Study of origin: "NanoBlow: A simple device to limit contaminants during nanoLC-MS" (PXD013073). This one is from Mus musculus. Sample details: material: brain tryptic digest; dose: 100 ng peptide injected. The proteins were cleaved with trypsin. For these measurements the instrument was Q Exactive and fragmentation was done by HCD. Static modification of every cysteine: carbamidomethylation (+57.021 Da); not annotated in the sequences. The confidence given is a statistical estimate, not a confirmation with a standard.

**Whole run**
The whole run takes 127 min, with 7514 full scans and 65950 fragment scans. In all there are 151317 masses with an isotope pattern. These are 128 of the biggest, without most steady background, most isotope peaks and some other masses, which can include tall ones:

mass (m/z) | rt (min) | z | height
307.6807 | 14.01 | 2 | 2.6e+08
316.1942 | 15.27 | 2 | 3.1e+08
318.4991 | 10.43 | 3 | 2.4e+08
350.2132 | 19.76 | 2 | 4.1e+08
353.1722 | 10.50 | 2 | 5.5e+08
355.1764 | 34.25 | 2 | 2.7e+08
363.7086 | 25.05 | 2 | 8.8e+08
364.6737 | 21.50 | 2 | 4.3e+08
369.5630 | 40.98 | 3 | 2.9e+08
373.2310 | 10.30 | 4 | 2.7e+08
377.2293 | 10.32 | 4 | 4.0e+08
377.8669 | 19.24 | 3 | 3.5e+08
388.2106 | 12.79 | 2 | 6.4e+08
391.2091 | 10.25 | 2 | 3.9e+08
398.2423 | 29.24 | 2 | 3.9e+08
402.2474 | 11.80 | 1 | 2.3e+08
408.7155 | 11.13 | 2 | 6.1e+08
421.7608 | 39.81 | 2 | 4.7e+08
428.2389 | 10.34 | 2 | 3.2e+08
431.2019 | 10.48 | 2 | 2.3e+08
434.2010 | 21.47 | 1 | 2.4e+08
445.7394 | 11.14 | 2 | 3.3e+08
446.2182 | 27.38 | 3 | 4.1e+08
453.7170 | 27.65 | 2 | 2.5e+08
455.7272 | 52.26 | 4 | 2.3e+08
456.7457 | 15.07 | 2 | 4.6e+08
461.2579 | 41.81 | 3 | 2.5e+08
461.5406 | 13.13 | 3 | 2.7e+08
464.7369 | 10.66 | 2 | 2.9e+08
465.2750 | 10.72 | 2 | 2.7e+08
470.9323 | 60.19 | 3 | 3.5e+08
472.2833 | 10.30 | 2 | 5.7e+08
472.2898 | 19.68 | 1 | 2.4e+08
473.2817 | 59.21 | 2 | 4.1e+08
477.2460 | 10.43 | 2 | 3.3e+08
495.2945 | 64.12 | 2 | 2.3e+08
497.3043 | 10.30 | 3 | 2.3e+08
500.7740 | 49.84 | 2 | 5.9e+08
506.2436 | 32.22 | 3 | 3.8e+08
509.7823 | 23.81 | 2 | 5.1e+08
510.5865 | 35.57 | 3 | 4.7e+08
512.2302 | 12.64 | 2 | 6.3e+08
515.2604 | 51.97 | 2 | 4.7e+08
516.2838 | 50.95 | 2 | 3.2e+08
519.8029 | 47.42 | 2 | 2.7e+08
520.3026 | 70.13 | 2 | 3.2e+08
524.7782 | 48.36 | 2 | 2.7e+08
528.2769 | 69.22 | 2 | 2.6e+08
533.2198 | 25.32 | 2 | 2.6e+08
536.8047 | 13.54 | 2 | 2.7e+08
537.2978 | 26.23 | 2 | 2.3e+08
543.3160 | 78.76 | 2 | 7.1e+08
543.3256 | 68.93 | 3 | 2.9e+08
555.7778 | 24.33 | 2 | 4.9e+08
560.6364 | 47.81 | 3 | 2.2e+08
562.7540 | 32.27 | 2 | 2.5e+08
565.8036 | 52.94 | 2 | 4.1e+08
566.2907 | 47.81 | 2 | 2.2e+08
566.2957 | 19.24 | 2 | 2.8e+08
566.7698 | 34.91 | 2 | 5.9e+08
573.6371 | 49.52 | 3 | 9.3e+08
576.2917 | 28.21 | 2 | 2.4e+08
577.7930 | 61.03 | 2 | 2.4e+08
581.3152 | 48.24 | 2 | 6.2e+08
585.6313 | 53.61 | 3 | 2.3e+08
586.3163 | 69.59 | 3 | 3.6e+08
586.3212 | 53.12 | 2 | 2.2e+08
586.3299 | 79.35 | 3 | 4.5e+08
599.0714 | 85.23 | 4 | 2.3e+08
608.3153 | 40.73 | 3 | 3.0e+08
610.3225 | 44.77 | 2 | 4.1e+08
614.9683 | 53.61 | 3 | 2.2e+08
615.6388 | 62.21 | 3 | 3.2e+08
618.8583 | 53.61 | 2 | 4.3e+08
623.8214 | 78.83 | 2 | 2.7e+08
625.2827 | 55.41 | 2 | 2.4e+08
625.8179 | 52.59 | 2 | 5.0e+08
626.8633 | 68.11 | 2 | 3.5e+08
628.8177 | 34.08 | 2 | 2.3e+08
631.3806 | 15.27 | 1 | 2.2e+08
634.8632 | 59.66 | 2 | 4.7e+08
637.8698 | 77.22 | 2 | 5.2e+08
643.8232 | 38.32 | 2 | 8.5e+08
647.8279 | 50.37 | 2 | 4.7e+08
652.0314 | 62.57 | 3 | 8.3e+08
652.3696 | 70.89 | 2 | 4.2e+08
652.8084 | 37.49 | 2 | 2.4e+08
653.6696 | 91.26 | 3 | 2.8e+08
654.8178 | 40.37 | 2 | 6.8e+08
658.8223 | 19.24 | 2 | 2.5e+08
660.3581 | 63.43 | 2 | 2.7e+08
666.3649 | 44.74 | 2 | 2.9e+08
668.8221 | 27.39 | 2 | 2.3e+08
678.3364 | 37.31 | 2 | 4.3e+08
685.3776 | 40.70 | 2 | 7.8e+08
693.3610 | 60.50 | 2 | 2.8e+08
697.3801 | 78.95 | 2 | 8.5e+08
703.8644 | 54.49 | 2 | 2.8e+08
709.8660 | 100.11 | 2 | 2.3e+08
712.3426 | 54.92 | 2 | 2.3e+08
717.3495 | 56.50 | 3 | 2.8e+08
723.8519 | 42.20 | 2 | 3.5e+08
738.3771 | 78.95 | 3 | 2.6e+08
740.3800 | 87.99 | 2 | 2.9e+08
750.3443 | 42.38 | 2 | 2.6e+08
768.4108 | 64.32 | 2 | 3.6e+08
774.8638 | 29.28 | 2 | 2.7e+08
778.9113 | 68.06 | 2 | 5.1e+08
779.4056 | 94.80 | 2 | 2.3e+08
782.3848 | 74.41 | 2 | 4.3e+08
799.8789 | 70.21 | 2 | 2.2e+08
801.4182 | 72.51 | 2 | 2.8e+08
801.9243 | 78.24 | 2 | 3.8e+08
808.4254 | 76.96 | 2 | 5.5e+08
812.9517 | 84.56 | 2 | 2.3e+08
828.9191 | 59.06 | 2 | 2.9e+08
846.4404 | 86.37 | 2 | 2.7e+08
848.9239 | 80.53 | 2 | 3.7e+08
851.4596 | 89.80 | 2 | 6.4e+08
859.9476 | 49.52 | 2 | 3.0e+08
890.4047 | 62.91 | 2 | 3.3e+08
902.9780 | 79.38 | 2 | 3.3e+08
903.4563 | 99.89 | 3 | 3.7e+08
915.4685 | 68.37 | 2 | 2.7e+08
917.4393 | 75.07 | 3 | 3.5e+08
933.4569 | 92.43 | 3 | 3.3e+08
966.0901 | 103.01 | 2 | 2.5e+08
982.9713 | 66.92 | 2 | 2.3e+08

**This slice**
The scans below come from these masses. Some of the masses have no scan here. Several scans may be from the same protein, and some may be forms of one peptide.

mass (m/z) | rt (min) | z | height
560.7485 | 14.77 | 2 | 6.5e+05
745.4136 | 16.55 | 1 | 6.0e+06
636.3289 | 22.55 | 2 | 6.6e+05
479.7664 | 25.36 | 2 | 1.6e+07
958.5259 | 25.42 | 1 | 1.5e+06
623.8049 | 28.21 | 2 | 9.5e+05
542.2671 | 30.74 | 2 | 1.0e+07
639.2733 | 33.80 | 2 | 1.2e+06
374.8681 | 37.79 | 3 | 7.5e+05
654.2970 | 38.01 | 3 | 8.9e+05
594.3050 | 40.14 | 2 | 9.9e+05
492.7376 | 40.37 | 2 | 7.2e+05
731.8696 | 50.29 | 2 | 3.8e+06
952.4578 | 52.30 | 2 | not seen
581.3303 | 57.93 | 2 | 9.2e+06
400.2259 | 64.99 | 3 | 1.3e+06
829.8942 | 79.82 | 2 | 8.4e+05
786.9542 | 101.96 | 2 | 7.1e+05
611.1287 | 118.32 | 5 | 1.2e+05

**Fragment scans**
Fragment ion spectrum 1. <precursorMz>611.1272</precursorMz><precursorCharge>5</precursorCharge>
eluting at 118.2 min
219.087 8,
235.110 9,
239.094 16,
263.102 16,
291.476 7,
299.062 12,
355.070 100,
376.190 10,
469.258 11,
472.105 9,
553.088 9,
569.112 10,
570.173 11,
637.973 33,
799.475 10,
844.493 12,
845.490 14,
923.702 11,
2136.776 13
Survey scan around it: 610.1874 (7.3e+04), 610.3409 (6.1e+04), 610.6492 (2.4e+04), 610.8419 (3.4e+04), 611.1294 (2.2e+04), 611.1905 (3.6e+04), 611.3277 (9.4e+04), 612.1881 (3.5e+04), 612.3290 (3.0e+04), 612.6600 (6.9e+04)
Ion assignments: -
Proposed peptides: none found

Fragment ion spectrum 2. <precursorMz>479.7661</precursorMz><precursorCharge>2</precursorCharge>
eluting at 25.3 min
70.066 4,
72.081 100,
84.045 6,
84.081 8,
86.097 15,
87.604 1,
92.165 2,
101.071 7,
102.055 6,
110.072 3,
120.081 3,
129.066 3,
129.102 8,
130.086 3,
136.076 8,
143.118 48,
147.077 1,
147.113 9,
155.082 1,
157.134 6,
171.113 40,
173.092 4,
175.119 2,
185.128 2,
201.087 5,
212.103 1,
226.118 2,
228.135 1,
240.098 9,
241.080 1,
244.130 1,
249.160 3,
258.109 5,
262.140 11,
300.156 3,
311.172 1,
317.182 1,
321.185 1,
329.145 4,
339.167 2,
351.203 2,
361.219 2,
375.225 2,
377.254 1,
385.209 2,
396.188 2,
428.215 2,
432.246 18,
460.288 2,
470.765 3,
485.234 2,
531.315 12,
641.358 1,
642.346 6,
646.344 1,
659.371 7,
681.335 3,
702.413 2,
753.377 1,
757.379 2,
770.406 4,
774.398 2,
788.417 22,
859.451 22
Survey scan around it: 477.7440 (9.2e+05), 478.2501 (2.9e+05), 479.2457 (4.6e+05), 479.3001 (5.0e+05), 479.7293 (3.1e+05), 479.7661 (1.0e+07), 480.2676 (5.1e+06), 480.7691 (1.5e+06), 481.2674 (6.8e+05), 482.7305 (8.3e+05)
Ion assignments: 72.08 -> Imm-V; 143.12 -> a(2); 171.11 -> b(2); 788.42 -> y(7); 859.45 -> y(8); 432.25 -> y(4); 86.10 -> Imm-L/I; 531.32 -> y(5); 262.14 -> y(2); 147.11 -> y(1); 240.10 -> internal EQ-H2O; 129.10 -> y(1)-H2O; 84.08 -> Imm-K-NH3; 101.07 -> Imm-Q; 659.37 -> y(6); 102.06 -> Imm-E; 84.05 -> Imm-E-H2O; 642.35 -> y(6)-NH3; 201.09 -> internal AE; 258.11 -> internal EQ; 329.15 -> internal AEQ; 770.41 -> y(7)-H2O; 173.09 -> internal AE-CO; 130.09 -> y(1)-NH3; 300.16 -> b(3); 428.22 -> b(4); 375.23 -> y(3); 385.21 -> internal VGID; 244.13 -> y(2)-H2O; 228.14 -> internal QV; 321.19 -> y(6)-H2O^2+; 641.36 -> y(6)-H2O
Proposed peptides:
- VAEQVGIDK	firm
Source protein: Clathrin coat assembly protein AP180 (Snap91, Q61548)

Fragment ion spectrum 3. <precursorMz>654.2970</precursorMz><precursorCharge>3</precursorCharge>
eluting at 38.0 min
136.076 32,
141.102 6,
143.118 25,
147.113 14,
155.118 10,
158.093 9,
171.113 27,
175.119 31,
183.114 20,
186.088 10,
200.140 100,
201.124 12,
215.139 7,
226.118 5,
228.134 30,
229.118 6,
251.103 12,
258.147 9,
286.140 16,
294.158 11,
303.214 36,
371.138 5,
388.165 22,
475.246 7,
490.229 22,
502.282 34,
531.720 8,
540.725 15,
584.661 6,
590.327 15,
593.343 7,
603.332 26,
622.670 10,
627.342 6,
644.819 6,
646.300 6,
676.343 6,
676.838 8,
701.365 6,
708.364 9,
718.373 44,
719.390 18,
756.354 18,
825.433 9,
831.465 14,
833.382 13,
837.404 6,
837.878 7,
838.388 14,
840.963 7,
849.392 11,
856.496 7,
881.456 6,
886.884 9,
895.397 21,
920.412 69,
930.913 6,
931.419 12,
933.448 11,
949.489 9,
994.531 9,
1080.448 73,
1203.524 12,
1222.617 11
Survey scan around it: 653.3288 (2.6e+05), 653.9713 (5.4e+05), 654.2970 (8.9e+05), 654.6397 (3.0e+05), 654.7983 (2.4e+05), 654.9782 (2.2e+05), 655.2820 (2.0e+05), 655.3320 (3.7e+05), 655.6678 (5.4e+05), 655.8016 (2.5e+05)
Ion assignments: 303.21 -> y(2); 136.08 -> Imm-Y; 175.12 -> y(1); 171.11 -> b(2); 143.12 -> a(2); 895.40 -> y(14)^2+; 756.35 -> y(12)^2+; 286.14 -> b(3); 590.33 -> y(5); 831.47 -> y(7); 931.42 -> y(15)^2+ M+1; 1222.62 -> y(10); 258.15 -> a(3); 158.09 -> y(1)-NH3; 886.88 -> y(14)-NH3^2+; 994.53 -> y(8); 837.88 -> y(13)^2+; 930.91 -> y(15)^2+; 676.34 -> y(11)^2+; 701.37 -> y(6)-NH3
Proposed peptides:
- VADYCENNYIQATDKR as its M+1 isotope	good
Source protein: Abl interactor 1 (Abi1, Q8CBW3)

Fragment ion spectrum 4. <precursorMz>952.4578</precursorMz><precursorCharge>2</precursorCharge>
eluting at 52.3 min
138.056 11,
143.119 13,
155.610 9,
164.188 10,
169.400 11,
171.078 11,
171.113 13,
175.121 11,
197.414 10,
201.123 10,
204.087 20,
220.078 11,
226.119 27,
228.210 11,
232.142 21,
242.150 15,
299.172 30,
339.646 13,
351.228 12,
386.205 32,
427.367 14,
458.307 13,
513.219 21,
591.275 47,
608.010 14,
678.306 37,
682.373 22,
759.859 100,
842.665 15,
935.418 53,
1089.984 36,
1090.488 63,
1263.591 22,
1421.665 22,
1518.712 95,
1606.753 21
Ion assignments: 759.86 -> y(14)^2+; 1518.71 -> y(14); 935.42 -> y(8); 591.28 -> y(5); 678.31 -> y(6); 386.21 -> b(4); 299.17 -> b(3); 1421.67 -> y(13); 1263.59 -> y(11); 232.14 -> y(2); 242.15 -> internal IQ; 171.11 -> b(2); 143.12 -> a(2); 175.12 -> y(1)
Proposed peptides:
- GIQSPGTSQIEQSPMMGR	firm
Source protein: Synaptopodin (Synpo, Q8CC35)

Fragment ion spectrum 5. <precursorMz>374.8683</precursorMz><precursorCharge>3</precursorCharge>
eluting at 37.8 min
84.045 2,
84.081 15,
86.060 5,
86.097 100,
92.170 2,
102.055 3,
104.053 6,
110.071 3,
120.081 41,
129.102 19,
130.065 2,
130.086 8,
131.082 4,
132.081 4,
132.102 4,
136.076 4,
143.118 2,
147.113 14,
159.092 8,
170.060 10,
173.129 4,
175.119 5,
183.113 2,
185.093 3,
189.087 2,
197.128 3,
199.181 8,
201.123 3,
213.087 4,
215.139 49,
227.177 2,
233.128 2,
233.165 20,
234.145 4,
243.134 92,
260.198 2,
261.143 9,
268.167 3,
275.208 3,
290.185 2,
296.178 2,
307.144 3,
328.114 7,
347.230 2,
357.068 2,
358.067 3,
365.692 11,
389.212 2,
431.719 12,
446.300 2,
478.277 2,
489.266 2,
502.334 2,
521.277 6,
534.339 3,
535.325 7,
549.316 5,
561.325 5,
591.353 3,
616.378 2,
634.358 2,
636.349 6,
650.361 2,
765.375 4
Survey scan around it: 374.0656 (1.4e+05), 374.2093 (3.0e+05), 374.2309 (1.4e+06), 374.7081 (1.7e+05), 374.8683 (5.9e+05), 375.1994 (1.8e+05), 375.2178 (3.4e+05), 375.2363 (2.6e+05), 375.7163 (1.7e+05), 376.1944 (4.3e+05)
Ion assignments: 86.10 -> Imm-L/I; 120.08 -> Imm-F; 233.17 -> a(2); 129.10 -> y(1)-H2O; 84.08 -> Imm-K-NH3; 147.11 -> y(1); 431.72 -> y(7)^2+; 130.09 -> y(1)-NH3; 328.11 -> internal PDD; 535.33 -> y(4); 136.08 -> Imm-Y; 765.38 -> y(6); 275.21 -> y(2); 268.17 -> y(4)^2+
Proposed peptides:
- LFPDDPYKK	firm
Source protein: Glutathione S-transferase omega-1 (Gsto1, O09131)

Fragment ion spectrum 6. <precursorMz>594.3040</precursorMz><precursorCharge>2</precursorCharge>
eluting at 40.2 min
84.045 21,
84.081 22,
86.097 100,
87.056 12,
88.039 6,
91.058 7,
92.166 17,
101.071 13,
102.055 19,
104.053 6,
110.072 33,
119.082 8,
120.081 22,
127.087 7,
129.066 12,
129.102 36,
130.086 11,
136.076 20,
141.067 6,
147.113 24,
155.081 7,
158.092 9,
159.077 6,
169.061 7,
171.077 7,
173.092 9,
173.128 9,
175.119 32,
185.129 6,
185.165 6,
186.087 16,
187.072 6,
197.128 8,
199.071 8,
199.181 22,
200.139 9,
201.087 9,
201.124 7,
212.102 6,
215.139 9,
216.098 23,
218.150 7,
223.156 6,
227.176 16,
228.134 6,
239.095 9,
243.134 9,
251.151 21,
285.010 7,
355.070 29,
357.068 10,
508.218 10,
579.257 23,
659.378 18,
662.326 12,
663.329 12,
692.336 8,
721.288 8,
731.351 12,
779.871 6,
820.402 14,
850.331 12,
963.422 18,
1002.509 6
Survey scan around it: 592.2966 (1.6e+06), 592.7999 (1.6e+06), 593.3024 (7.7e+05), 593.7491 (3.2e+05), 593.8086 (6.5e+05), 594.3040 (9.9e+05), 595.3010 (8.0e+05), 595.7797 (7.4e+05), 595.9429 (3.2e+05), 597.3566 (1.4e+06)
Ion assignments: 86.10 -> Imm-L/I; 129.10 -> y(1)-H2O; 147.11 -> y(1); 84.08 -> Imm-K-NH3; 84.05 -> Imm-E-H2O; 102.06 -> Imm-E; 659.38 -> y(6); 186.09 -> b(2); 101.07 -> Imm-Q; 87.06 -> Imm-N; 130.09 -> y(1)-NH3; 158.09 -> a(2); 200.14 -> y(2)-H2O; 218.15 -> y(2); 169.06 -> b(2)-NH3; 201.12 -> y(2)-NH3; 1002.51 -> y(9); 88.04 -> Imm-D
Proposed peptides:
- ANDDIAQEIAK	good
Source protein: Protein O-glucosyltransferase 1 (Poglut1, Q8BYB9)

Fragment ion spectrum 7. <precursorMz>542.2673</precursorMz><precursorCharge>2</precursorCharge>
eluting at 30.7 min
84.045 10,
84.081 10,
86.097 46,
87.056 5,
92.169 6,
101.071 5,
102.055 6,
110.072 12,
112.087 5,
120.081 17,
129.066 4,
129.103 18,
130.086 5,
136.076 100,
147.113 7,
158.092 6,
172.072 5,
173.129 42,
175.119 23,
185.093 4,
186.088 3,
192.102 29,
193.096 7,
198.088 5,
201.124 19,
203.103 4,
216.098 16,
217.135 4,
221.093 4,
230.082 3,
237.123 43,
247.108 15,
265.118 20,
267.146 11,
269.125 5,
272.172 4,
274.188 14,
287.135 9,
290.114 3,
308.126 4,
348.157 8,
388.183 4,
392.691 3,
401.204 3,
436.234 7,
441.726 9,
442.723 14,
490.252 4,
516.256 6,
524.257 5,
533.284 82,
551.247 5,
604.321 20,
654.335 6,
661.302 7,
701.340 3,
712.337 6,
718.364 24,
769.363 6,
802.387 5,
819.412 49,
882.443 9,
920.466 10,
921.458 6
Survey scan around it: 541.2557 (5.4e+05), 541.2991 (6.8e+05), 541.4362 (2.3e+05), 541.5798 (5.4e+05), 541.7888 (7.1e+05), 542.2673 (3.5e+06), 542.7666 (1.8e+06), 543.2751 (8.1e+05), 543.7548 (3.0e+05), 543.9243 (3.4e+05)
Ion assignments: 136.08 -> Imm-Y; 533.28 -> y(5); 819.41 -> y(8); 237.12 -> a(2); 718.36 -> y(7); 175.12 -> y(1); 265.12 -> b(2); 604.32 -> y(6); 120.08 -> Imm-F; 216.10 -> internal TN; 247.11 -> b(2)-H2O; 267.15 -> y(5)^2+; 920.47 -> y(9); 287.14 -> internal TNA; 348.16 -> b(3)-H2O; 436.23 -> y(4); 158.09 -> y(1)-NH3; 516.26 -> y(5)-NH3; 269.13 -> internal TNA-H2O; 87.06 -> Imm-N; 551.25 -> b(5); 112.09 -> Imm-R-NH3; 802.39 -> y(8)-NH3; 198.09 -> internal TN-H2O; 185.09 -> internal TT-H2O; 388.18 -> internal TTNA; 203.10 -> internal TT; 701.34 -> y(7)-NH3; 186.09 -> internal NA; 401.20 -> y(8)-H2O^2+
Proposed peptides:
- YTTNAPGGFR	firm
Source protein: Synaptopodin (Synpo, Q8CC35)

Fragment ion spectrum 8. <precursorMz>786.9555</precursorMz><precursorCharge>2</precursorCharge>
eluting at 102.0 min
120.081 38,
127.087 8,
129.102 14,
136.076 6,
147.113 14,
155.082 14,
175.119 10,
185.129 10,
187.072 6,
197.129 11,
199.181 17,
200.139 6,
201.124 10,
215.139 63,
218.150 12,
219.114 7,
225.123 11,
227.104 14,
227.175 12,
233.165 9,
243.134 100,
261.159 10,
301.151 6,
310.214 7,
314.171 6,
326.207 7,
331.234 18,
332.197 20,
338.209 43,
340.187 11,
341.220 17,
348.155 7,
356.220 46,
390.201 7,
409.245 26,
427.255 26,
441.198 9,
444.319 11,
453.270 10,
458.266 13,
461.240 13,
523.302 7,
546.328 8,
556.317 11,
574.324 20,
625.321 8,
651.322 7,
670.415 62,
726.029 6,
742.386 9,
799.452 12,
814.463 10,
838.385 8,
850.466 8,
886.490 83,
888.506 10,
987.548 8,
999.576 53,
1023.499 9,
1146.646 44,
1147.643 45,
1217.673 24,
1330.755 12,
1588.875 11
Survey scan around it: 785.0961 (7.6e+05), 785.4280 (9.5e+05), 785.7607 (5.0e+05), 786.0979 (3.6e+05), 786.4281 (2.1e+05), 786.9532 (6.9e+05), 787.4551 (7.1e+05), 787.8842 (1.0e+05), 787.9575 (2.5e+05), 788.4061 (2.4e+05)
Ion assignments: 243.13 -> b(2); 886.49 -> y(8); 215.14 -> a(2); 670.42 -> y(6); 999.58 -> y(9); 356.22 -> b(3); 1147.64 -> y(10) M+1; 1146.65 -> y(10); 338.21 -> b(3)-H2O; 120.08 -> Imm-F; 427.26 -> b(4); 409.25 -> b(4)-H2O; 1217.67 -> y(11); 332.20 -> internal LAF; 574.32 -> b(5); 331.23 -> y(3); 199.18 -> internal LL-CO; 129.10 -> y(1)-H2O; 227.10 -> internal EP; 147.11 -> y(1); 218.15 -> y(2); 1330.76 -> y(12); 227.18 -> internal LL; 799.45 -> y(7); 556.32 -> b(5)-H2O; 340.19 -> internal PEI; 225.12 -> b(2)-H2O; 444.32 -> y(4); 201.12 -> y(2)-NH3; 185.13 -> internal LA; 261.16 -> internal FL; 453.27 -> internal PEIL; 233.17 -> internal FL-CO; 546.33 -> a(5); 219.11 -> internal AF; 200.14 -> y(2)-H2O
Proposed peptides:
- ELLAFLSEPEILAK	firm
Source protein: RAB7A-interacting MON1-CCZ1 complex subunit 1 (Rimoc1, Q8BR90)

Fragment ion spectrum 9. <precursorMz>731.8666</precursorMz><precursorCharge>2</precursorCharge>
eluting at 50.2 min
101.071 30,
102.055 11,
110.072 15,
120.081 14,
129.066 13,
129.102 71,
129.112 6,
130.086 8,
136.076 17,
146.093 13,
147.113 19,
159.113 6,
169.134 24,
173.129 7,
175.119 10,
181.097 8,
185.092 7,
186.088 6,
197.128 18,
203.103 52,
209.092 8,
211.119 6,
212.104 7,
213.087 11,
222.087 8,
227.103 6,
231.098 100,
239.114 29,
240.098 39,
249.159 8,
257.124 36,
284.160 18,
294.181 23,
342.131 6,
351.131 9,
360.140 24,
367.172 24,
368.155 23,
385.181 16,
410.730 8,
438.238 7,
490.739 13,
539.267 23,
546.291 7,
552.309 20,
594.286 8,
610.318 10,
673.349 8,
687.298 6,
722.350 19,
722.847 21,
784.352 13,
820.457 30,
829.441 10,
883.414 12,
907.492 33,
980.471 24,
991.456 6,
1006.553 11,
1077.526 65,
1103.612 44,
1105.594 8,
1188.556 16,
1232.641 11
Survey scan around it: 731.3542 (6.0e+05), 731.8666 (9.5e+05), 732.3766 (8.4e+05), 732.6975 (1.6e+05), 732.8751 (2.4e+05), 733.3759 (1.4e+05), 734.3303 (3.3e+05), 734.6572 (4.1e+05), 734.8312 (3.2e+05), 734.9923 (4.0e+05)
Ion assignments: 231.10 -> b(2); 129.10 -> y(1)-H2O; 203.10 -> a(2); 1103.61 -> y(10); 907.49 -> y(8); 820.46 -> y(7); 101.07 -> Imm-Q; 360.14 -> b(3); 552.31 -> y(10)^2+; 722.35 -> b(7)-H2O; 147.11 -> y(1); 284.16 -> internal PVS; 136.08 -> Imm-Y; 1232.64 -> y(11); 102.06 -> Imm-E; 213.09 -> b(2)-H2O; 1006.55 -> y(9); 610.32 -> y(5); 130.09 -> y(1)-NH3; 410.73 -> y(7)^2+; 546.29 -> internal PLTAY; 438.24 -> y(3); 342.13 -> b(3)-H2O
Proposed peptides:
- TEEPVSPLTAYQK	good
Source protein: Ankyrin-3 (Ank3, G5E8K5)

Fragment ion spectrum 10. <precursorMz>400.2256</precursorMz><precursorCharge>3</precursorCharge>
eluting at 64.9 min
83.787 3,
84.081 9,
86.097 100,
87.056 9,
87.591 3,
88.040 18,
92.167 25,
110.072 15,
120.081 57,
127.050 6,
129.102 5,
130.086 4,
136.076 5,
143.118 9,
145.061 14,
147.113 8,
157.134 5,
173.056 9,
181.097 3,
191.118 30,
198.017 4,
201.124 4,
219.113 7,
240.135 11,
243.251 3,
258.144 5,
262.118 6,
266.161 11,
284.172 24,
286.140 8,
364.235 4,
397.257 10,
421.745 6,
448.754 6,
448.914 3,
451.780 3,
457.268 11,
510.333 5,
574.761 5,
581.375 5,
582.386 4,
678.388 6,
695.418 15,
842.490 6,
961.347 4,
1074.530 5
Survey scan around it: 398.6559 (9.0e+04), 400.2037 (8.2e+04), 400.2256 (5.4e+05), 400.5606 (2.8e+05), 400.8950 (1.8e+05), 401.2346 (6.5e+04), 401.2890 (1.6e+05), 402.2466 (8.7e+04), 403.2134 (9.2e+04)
Ion assignments: 86.10 -> Imm-L/I; 120.08 -> Imm-F; 191.12 -> internal AF-CO; 284.17 -> y(2); 88.04 -> a(1); 695.42 -> y(6); 110.07 -> Imm-H; 145.06 -> a(2); 266.16 -> y(2)-H2O; 457.27 -> y(8)^2+; 397.26 -> y(3); 173.06 -> b(2); 87.06 -> Imm-N; 84.08 -> Imm-K-NH3; 147.11 -> y(1); 286.14 -> b(3); 219.11 -> internal AF; 262.12 -> internal FN; 421.75 -> y(7)^2+; 842.49 -> y(7); 448.75 -> y(8)-NH3^2+; 678.39 -> y(6)-NH3; 129.10 -> y(1)-H2O; 581.38 -> y(5); 258.14 -> a(3); 510.33 -> y(4); 364.24 -> internal LIH; 130.09 -> y(1)-NH3
Proposed peptides:
- DGLAFNALIHK	firm
Source protein: Spectrin beta chain, erythrocytic (Sptb, P15508)

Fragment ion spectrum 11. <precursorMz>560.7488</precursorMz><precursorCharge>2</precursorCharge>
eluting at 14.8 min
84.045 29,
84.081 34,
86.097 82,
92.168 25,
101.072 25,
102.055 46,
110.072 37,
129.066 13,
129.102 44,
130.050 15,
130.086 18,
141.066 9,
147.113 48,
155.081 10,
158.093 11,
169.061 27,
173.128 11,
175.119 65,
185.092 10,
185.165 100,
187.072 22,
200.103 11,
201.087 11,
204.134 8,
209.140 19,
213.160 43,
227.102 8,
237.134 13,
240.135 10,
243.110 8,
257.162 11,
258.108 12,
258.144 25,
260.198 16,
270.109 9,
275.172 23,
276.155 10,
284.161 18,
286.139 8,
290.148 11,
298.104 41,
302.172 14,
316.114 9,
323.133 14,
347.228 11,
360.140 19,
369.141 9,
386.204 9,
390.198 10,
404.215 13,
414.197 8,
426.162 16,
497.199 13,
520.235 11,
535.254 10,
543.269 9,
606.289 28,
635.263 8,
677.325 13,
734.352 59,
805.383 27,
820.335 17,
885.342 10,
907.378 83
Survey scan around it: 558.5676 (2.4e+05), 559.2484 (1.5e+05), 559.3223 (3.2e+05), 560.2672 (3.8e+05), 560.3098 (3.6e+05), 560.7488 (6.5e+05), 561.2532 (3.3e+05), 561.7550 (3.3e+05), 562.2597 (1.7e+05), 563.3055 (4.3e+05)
Ion assignments: 734.35 -> y(7); 147.11 -> y(1); 102.06 -> a(1); 129.10 -> y(1)-H2O; 298.10 -> b(3)-H2O; 84.08 -> Imm-K-NH3; 84.05 -> Imm-E-H2O; 606.29 -> y(5); 169.06 -> b(2)-H2O; 805.38 -> y(8); 101.07 -> Imm-Q; 258.14 -> y(2)-H2O; 187.07 -> b(2); 130.09 -> y(1)-NH3; 426.16 -> b(5)-H2O; 677.33 -> y(6); 404.22 -> y(3); 497.20 -> b(6)-H2O; 258.11 -> internal GEA; 200.10 -> internal AGA; 535.25 -> y(4); 276.16 -> y(2); 316.11 -> b(3); 386.20 -> y(3)-H2O; 369.14 -> b(4)-H2O
Proposed peptides:
- EGEAGAAMQEK	firm
Source protein: Testis-specific Y-encoded-like protein 4 (Tspyl4, Q8VD63)

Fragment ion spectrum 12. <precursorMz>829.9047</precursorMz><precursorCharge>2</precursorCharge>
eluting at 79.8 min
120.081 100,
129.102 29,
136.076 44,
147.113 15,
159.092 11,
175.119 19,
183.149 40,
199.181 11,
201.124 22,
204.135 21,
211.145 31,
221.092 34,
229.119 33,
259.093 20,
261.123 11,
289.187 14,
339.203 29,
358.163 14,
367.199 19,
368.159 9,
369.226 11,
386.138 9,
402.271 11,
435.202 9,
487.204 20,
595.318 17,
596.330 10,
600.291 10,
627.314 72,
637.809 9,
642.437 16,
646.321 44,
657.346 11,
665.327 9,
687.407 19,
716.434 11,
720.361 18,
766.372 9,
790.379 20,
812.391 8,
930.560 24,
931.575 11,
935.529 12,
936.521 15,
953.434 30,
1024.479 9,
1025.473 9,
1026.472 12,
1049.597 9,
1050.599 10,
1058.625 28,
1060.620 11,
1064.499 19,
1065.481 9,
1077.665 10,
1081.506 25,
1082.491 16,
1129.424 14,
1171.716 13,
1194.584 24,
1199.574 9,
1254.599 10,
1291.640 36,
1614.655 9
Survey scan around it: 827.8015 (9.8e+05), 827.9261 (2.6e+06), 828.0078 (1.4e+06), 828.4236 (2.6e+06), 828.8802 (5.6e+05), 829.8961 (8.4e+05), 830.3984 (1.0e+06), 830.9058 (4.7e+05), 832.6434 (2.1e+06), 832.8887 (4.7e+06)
Ion assignments: 120.08 -> Imm-F; 627.31 -> y(5); 136.08 -> Imm-Y; 646.32 -> y(10)^2+; 183.15 -> internal PL-CO; 1291.64 -> y(10); 221.09 -> b(2); 211.15 -> internal PL; 953.43 -> y(7); 339.20 -> internal PLQ; 129.10 -> y(1)-H2O; 1081.51 -> y(8); 1194.58 -> y(9); 204.14 -> y(2); 790.38 -> y(6); 367.20 -> y(3); 147.11 -> y(1); 261.12 -> internal YP; 637.81 -> y(10)-NH3^2+; 665.33 -> internal PLQYY; 368.16 -> b(3)
Proposed peptides:
- YGFPLQYYPYYGK	firm
Source protein: Sodium/potassium-transporting ATPase subunit beta-1 (Atp1b1, P14094)

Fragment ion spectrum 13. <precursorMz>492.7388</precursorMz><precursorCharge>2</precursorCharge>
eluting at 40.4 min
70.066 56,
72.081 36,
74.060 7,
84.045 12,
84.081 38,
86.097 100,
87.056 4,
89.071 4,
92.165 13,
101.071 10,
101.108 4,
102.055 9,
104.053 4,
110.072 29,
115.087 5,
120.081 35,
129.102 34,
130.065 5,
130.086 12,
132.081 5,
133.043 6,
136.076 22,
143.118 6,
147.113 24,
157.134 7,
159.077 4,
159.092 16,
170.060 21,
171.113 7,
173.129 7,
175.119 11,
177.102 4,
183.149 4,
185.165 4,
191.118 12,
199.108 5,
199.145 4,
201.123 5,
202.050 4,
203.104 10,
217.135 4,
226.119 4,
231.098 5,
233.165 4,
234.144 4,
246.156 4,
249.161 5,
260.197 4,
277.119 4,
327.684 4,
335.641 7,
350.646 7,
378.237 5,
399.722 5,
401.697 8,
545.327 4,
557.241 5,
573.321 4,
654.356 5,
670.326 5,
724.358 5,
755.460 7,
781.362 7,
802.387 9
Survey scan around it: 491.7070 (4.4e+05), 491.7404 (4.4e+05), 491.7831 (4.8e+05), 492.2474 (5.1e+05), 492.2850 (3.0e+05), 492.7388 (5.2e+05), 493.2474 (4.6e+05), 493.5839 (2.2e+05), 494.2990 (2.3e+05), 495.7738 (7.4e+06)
Ion assignments: 86.10 -> Imm-L/I; 84.08 -> Imm-K-NH3; 129.10 -> y(1)-H2O; 147.11 -> y(1); 136.08 -> Imm-Y; 159.09 -> Imm-W; 130.09 -> y(1)-NH3; 84.05 -> Imm-Q-NH3; 101.07 -> Imm-Q; 781.36 -> y(6)-NH3; 133.04 -> Imm-C(cam); 670.33 -> y(5); 557.24 -> y(4); 234.14 -> y(2); 101.11 -> Imm-K
Proposed peptides:
- WQIYCSK	firm
Source protein: Disheveled-associated activator of morphogenesis 2 (Daam2, Q80U19) (or a close relative)

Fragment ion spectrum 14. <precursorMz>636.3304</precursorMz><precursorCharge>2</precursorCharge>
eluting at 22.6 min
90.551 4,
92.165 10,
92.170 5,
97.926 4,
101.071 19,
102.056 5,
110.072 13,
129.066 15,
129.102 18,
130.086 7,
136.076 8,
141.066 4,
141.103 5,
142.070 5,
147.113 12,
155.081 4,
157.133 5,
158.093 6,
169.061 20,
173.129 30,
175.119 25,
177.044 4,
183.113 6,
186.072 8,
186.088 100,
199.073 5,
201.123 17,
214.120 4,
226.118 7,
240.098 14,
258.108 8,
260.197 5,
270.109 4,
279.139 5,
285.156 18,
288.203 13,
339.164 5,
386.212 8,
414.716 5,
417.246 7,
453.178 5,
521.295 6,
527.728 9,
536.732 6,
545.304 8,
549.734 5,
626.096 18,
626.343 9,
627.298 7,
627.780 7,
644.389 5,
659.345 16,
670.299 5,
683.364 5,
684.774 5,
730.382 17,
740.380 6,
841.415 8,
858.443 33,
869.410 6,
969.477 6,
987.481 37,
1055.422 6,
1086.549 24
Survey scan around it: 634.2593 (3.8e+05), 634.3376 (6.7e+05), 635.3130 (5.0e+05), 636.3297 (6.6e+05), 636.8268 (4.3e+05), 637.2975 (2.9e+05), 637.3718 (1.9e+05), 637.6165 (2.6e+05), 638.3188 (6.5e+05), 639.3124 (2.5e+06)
Ion assignments: 186.09 -> b(2); 987.48 -> y(8); 858.44 -> y(7); 175.12 -> y(1); 1086.55 -> y(9); 169.06 -> b(2)-NH3; 101.07 -> Imm-Q; 285.16 -> b(3); 730.38 -> y(6); 659.35 -> y(5); 240.10 -> internal EQ-H2O; 288.20 -> y(2); 258.11 -> internal EQ; 545.30 -> y(4); 841.42 -> y(7)-NH3; 417.25 -> y(3); 969.48 -> y(8)-H2O; 158.09 -> a(2); 102.06 -> Imm-E
Proposed peptides:
- GQVEQANQELR	good
Source protein: Laminin subunit beta-2 (Lamb2, Q61292)

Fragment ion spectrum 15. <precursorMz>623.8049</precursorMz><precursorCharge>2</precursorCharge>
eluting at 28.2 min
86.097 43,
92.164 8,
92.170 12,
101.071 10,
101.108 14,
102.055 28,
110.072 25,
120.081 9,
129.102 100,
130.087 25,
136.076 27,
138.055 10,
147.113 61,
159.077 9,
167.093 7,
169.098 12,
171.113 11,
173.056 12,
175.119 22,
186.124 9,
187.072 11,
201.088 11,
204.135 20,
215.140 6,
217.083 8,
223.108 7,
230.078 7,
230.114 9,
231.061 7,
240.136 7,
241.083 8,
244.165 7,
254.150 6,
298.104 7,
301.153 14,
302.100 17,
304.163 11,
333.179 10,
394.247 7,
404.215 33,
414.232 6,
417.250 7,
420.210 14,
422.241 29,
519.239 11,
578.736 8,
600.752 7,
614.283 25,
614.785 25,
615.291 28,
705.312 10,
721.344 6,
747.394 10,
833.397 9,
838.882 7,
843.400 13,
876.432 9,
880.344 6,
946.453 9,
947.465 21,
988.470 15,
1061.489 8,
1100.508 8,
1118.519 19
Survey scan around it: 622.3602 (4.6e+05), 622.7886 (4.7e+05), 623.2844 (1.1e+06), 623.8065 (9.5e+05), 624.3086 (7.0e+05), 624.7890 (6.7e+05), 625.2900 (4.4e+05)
Ion assignments: 129.10 -> y(1)-H2O; 147.11 -> y(1); 86.10 -> Imm-L/I; 404.22 -> y(4); 102.06 -> Imm-E; 615.29 -> p-NH3^2+; 130.09 -> y(1)-NH3; 1118.52 -> y(10); 301.15 -> b(3); 101.11 -> a(1); 843.40 -> b(7); 169.10 -> b(2)-NH3; 519.24 -> y(5); 101.07 -> Imm-Q; 333.18 -> y(3); 705.31 -> y(6); 946.45 -> y(8); 186.12 -> b(2); 1061.49 -> y(9); 1100.51 -> b(10); 414.23 -> b(4)
Proposed peptides:
- KGDLQWN(+0.98)AGEK	firm
Source protein: Clathrin coat assembly protein AP180 (Snap91, Q61548)

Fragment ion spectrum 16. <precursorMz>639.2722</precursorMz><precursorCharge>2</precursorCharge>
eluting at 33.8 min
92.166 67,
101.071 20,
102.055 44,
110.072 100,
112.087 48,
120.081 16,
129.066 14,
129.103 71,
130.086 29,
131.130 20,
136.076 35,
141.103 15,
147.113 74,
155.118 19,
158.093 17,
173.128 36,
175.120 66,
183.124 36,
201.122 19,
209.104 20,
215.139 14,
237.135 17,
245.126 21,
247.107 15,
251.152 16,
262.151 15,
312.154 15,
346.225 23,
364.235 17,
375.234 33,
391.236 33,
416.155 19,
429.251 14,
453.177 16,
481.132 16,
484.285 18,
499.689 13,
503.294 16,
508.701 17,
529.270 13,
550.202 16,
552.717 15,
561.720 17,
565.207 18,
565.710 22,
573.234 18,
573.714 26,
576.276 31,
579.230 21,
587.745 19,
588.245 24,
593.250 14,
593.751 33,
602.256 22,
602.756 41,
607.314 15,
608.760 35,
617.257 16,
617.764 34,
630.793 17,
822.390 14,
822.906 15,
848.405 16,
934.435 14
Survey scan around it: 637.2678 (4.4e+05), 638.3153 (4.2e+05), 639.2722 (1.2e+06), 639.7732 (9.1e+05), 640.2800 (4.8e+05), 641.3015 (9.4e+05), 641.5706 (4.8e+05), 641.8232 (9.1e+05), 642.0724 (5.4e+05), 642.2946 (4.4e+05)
Ion assignments: -
Proposed peptides: unidentified

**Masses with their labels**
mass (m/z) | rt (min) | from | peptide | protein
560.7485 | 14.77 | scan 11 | EGEAGAAMQEK | Tspyl4
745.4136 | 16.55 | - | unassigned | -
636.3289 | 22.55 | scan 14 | GQVEQANQELR | Lamb2
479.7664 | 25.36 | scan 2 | VAEQVGIDK | Snap91
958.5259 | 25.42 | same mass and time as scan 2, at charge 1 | VAEQVGIDK | Snap91
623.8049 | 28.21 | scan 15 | KGDLQWN(+0.98)AGEK | Snap91
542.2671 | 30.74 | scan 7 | YTTNAPGGFR | Synpo
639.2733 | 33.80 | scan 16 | unassigned | -
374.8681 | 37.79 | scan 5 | LFPDDPYKK | Gsto1
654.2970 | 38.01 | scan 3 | VADYCENNYIQATDKR as its M+1 isotope | Abi1
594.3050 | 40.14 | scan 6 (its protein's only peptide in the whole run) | ANDDIAQEIAK | Poglut1 (rests on one peptide)
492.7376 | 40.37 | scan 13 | WQIYCSK | Daam2 (or a close relative)
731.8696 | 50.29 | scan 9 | TEEPVSPLTAYQK | Ank3
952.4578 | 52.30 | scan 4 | GIQSPGTSQIEQSPMMGR | Synpo
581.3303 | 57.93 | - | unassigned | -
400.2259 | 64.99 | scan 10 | DGLAFNALIHK | Sptb
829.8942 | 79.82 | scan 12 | YGFPLQYYPYYGK | Atp1b1
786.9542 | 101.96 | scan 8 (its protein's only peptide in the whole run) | ELLAFLSEPEILAK | Rimoc1 (rests on one peptide)
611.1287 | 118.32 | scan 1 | unassigned | -

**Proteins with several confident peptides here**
- Scans 2 and 15: 2 peptides of Clathrin coat assembly protein AP180 (Snap91, Q61548). These scans cover residues 253-261 and 775-785 of its 901 residues.
- Scans 4 and 7: 2 peptides of Synaptopodin (Synpo, Q8CC35). These scans cover residues 476-493 and 751-760 of its 929 residues.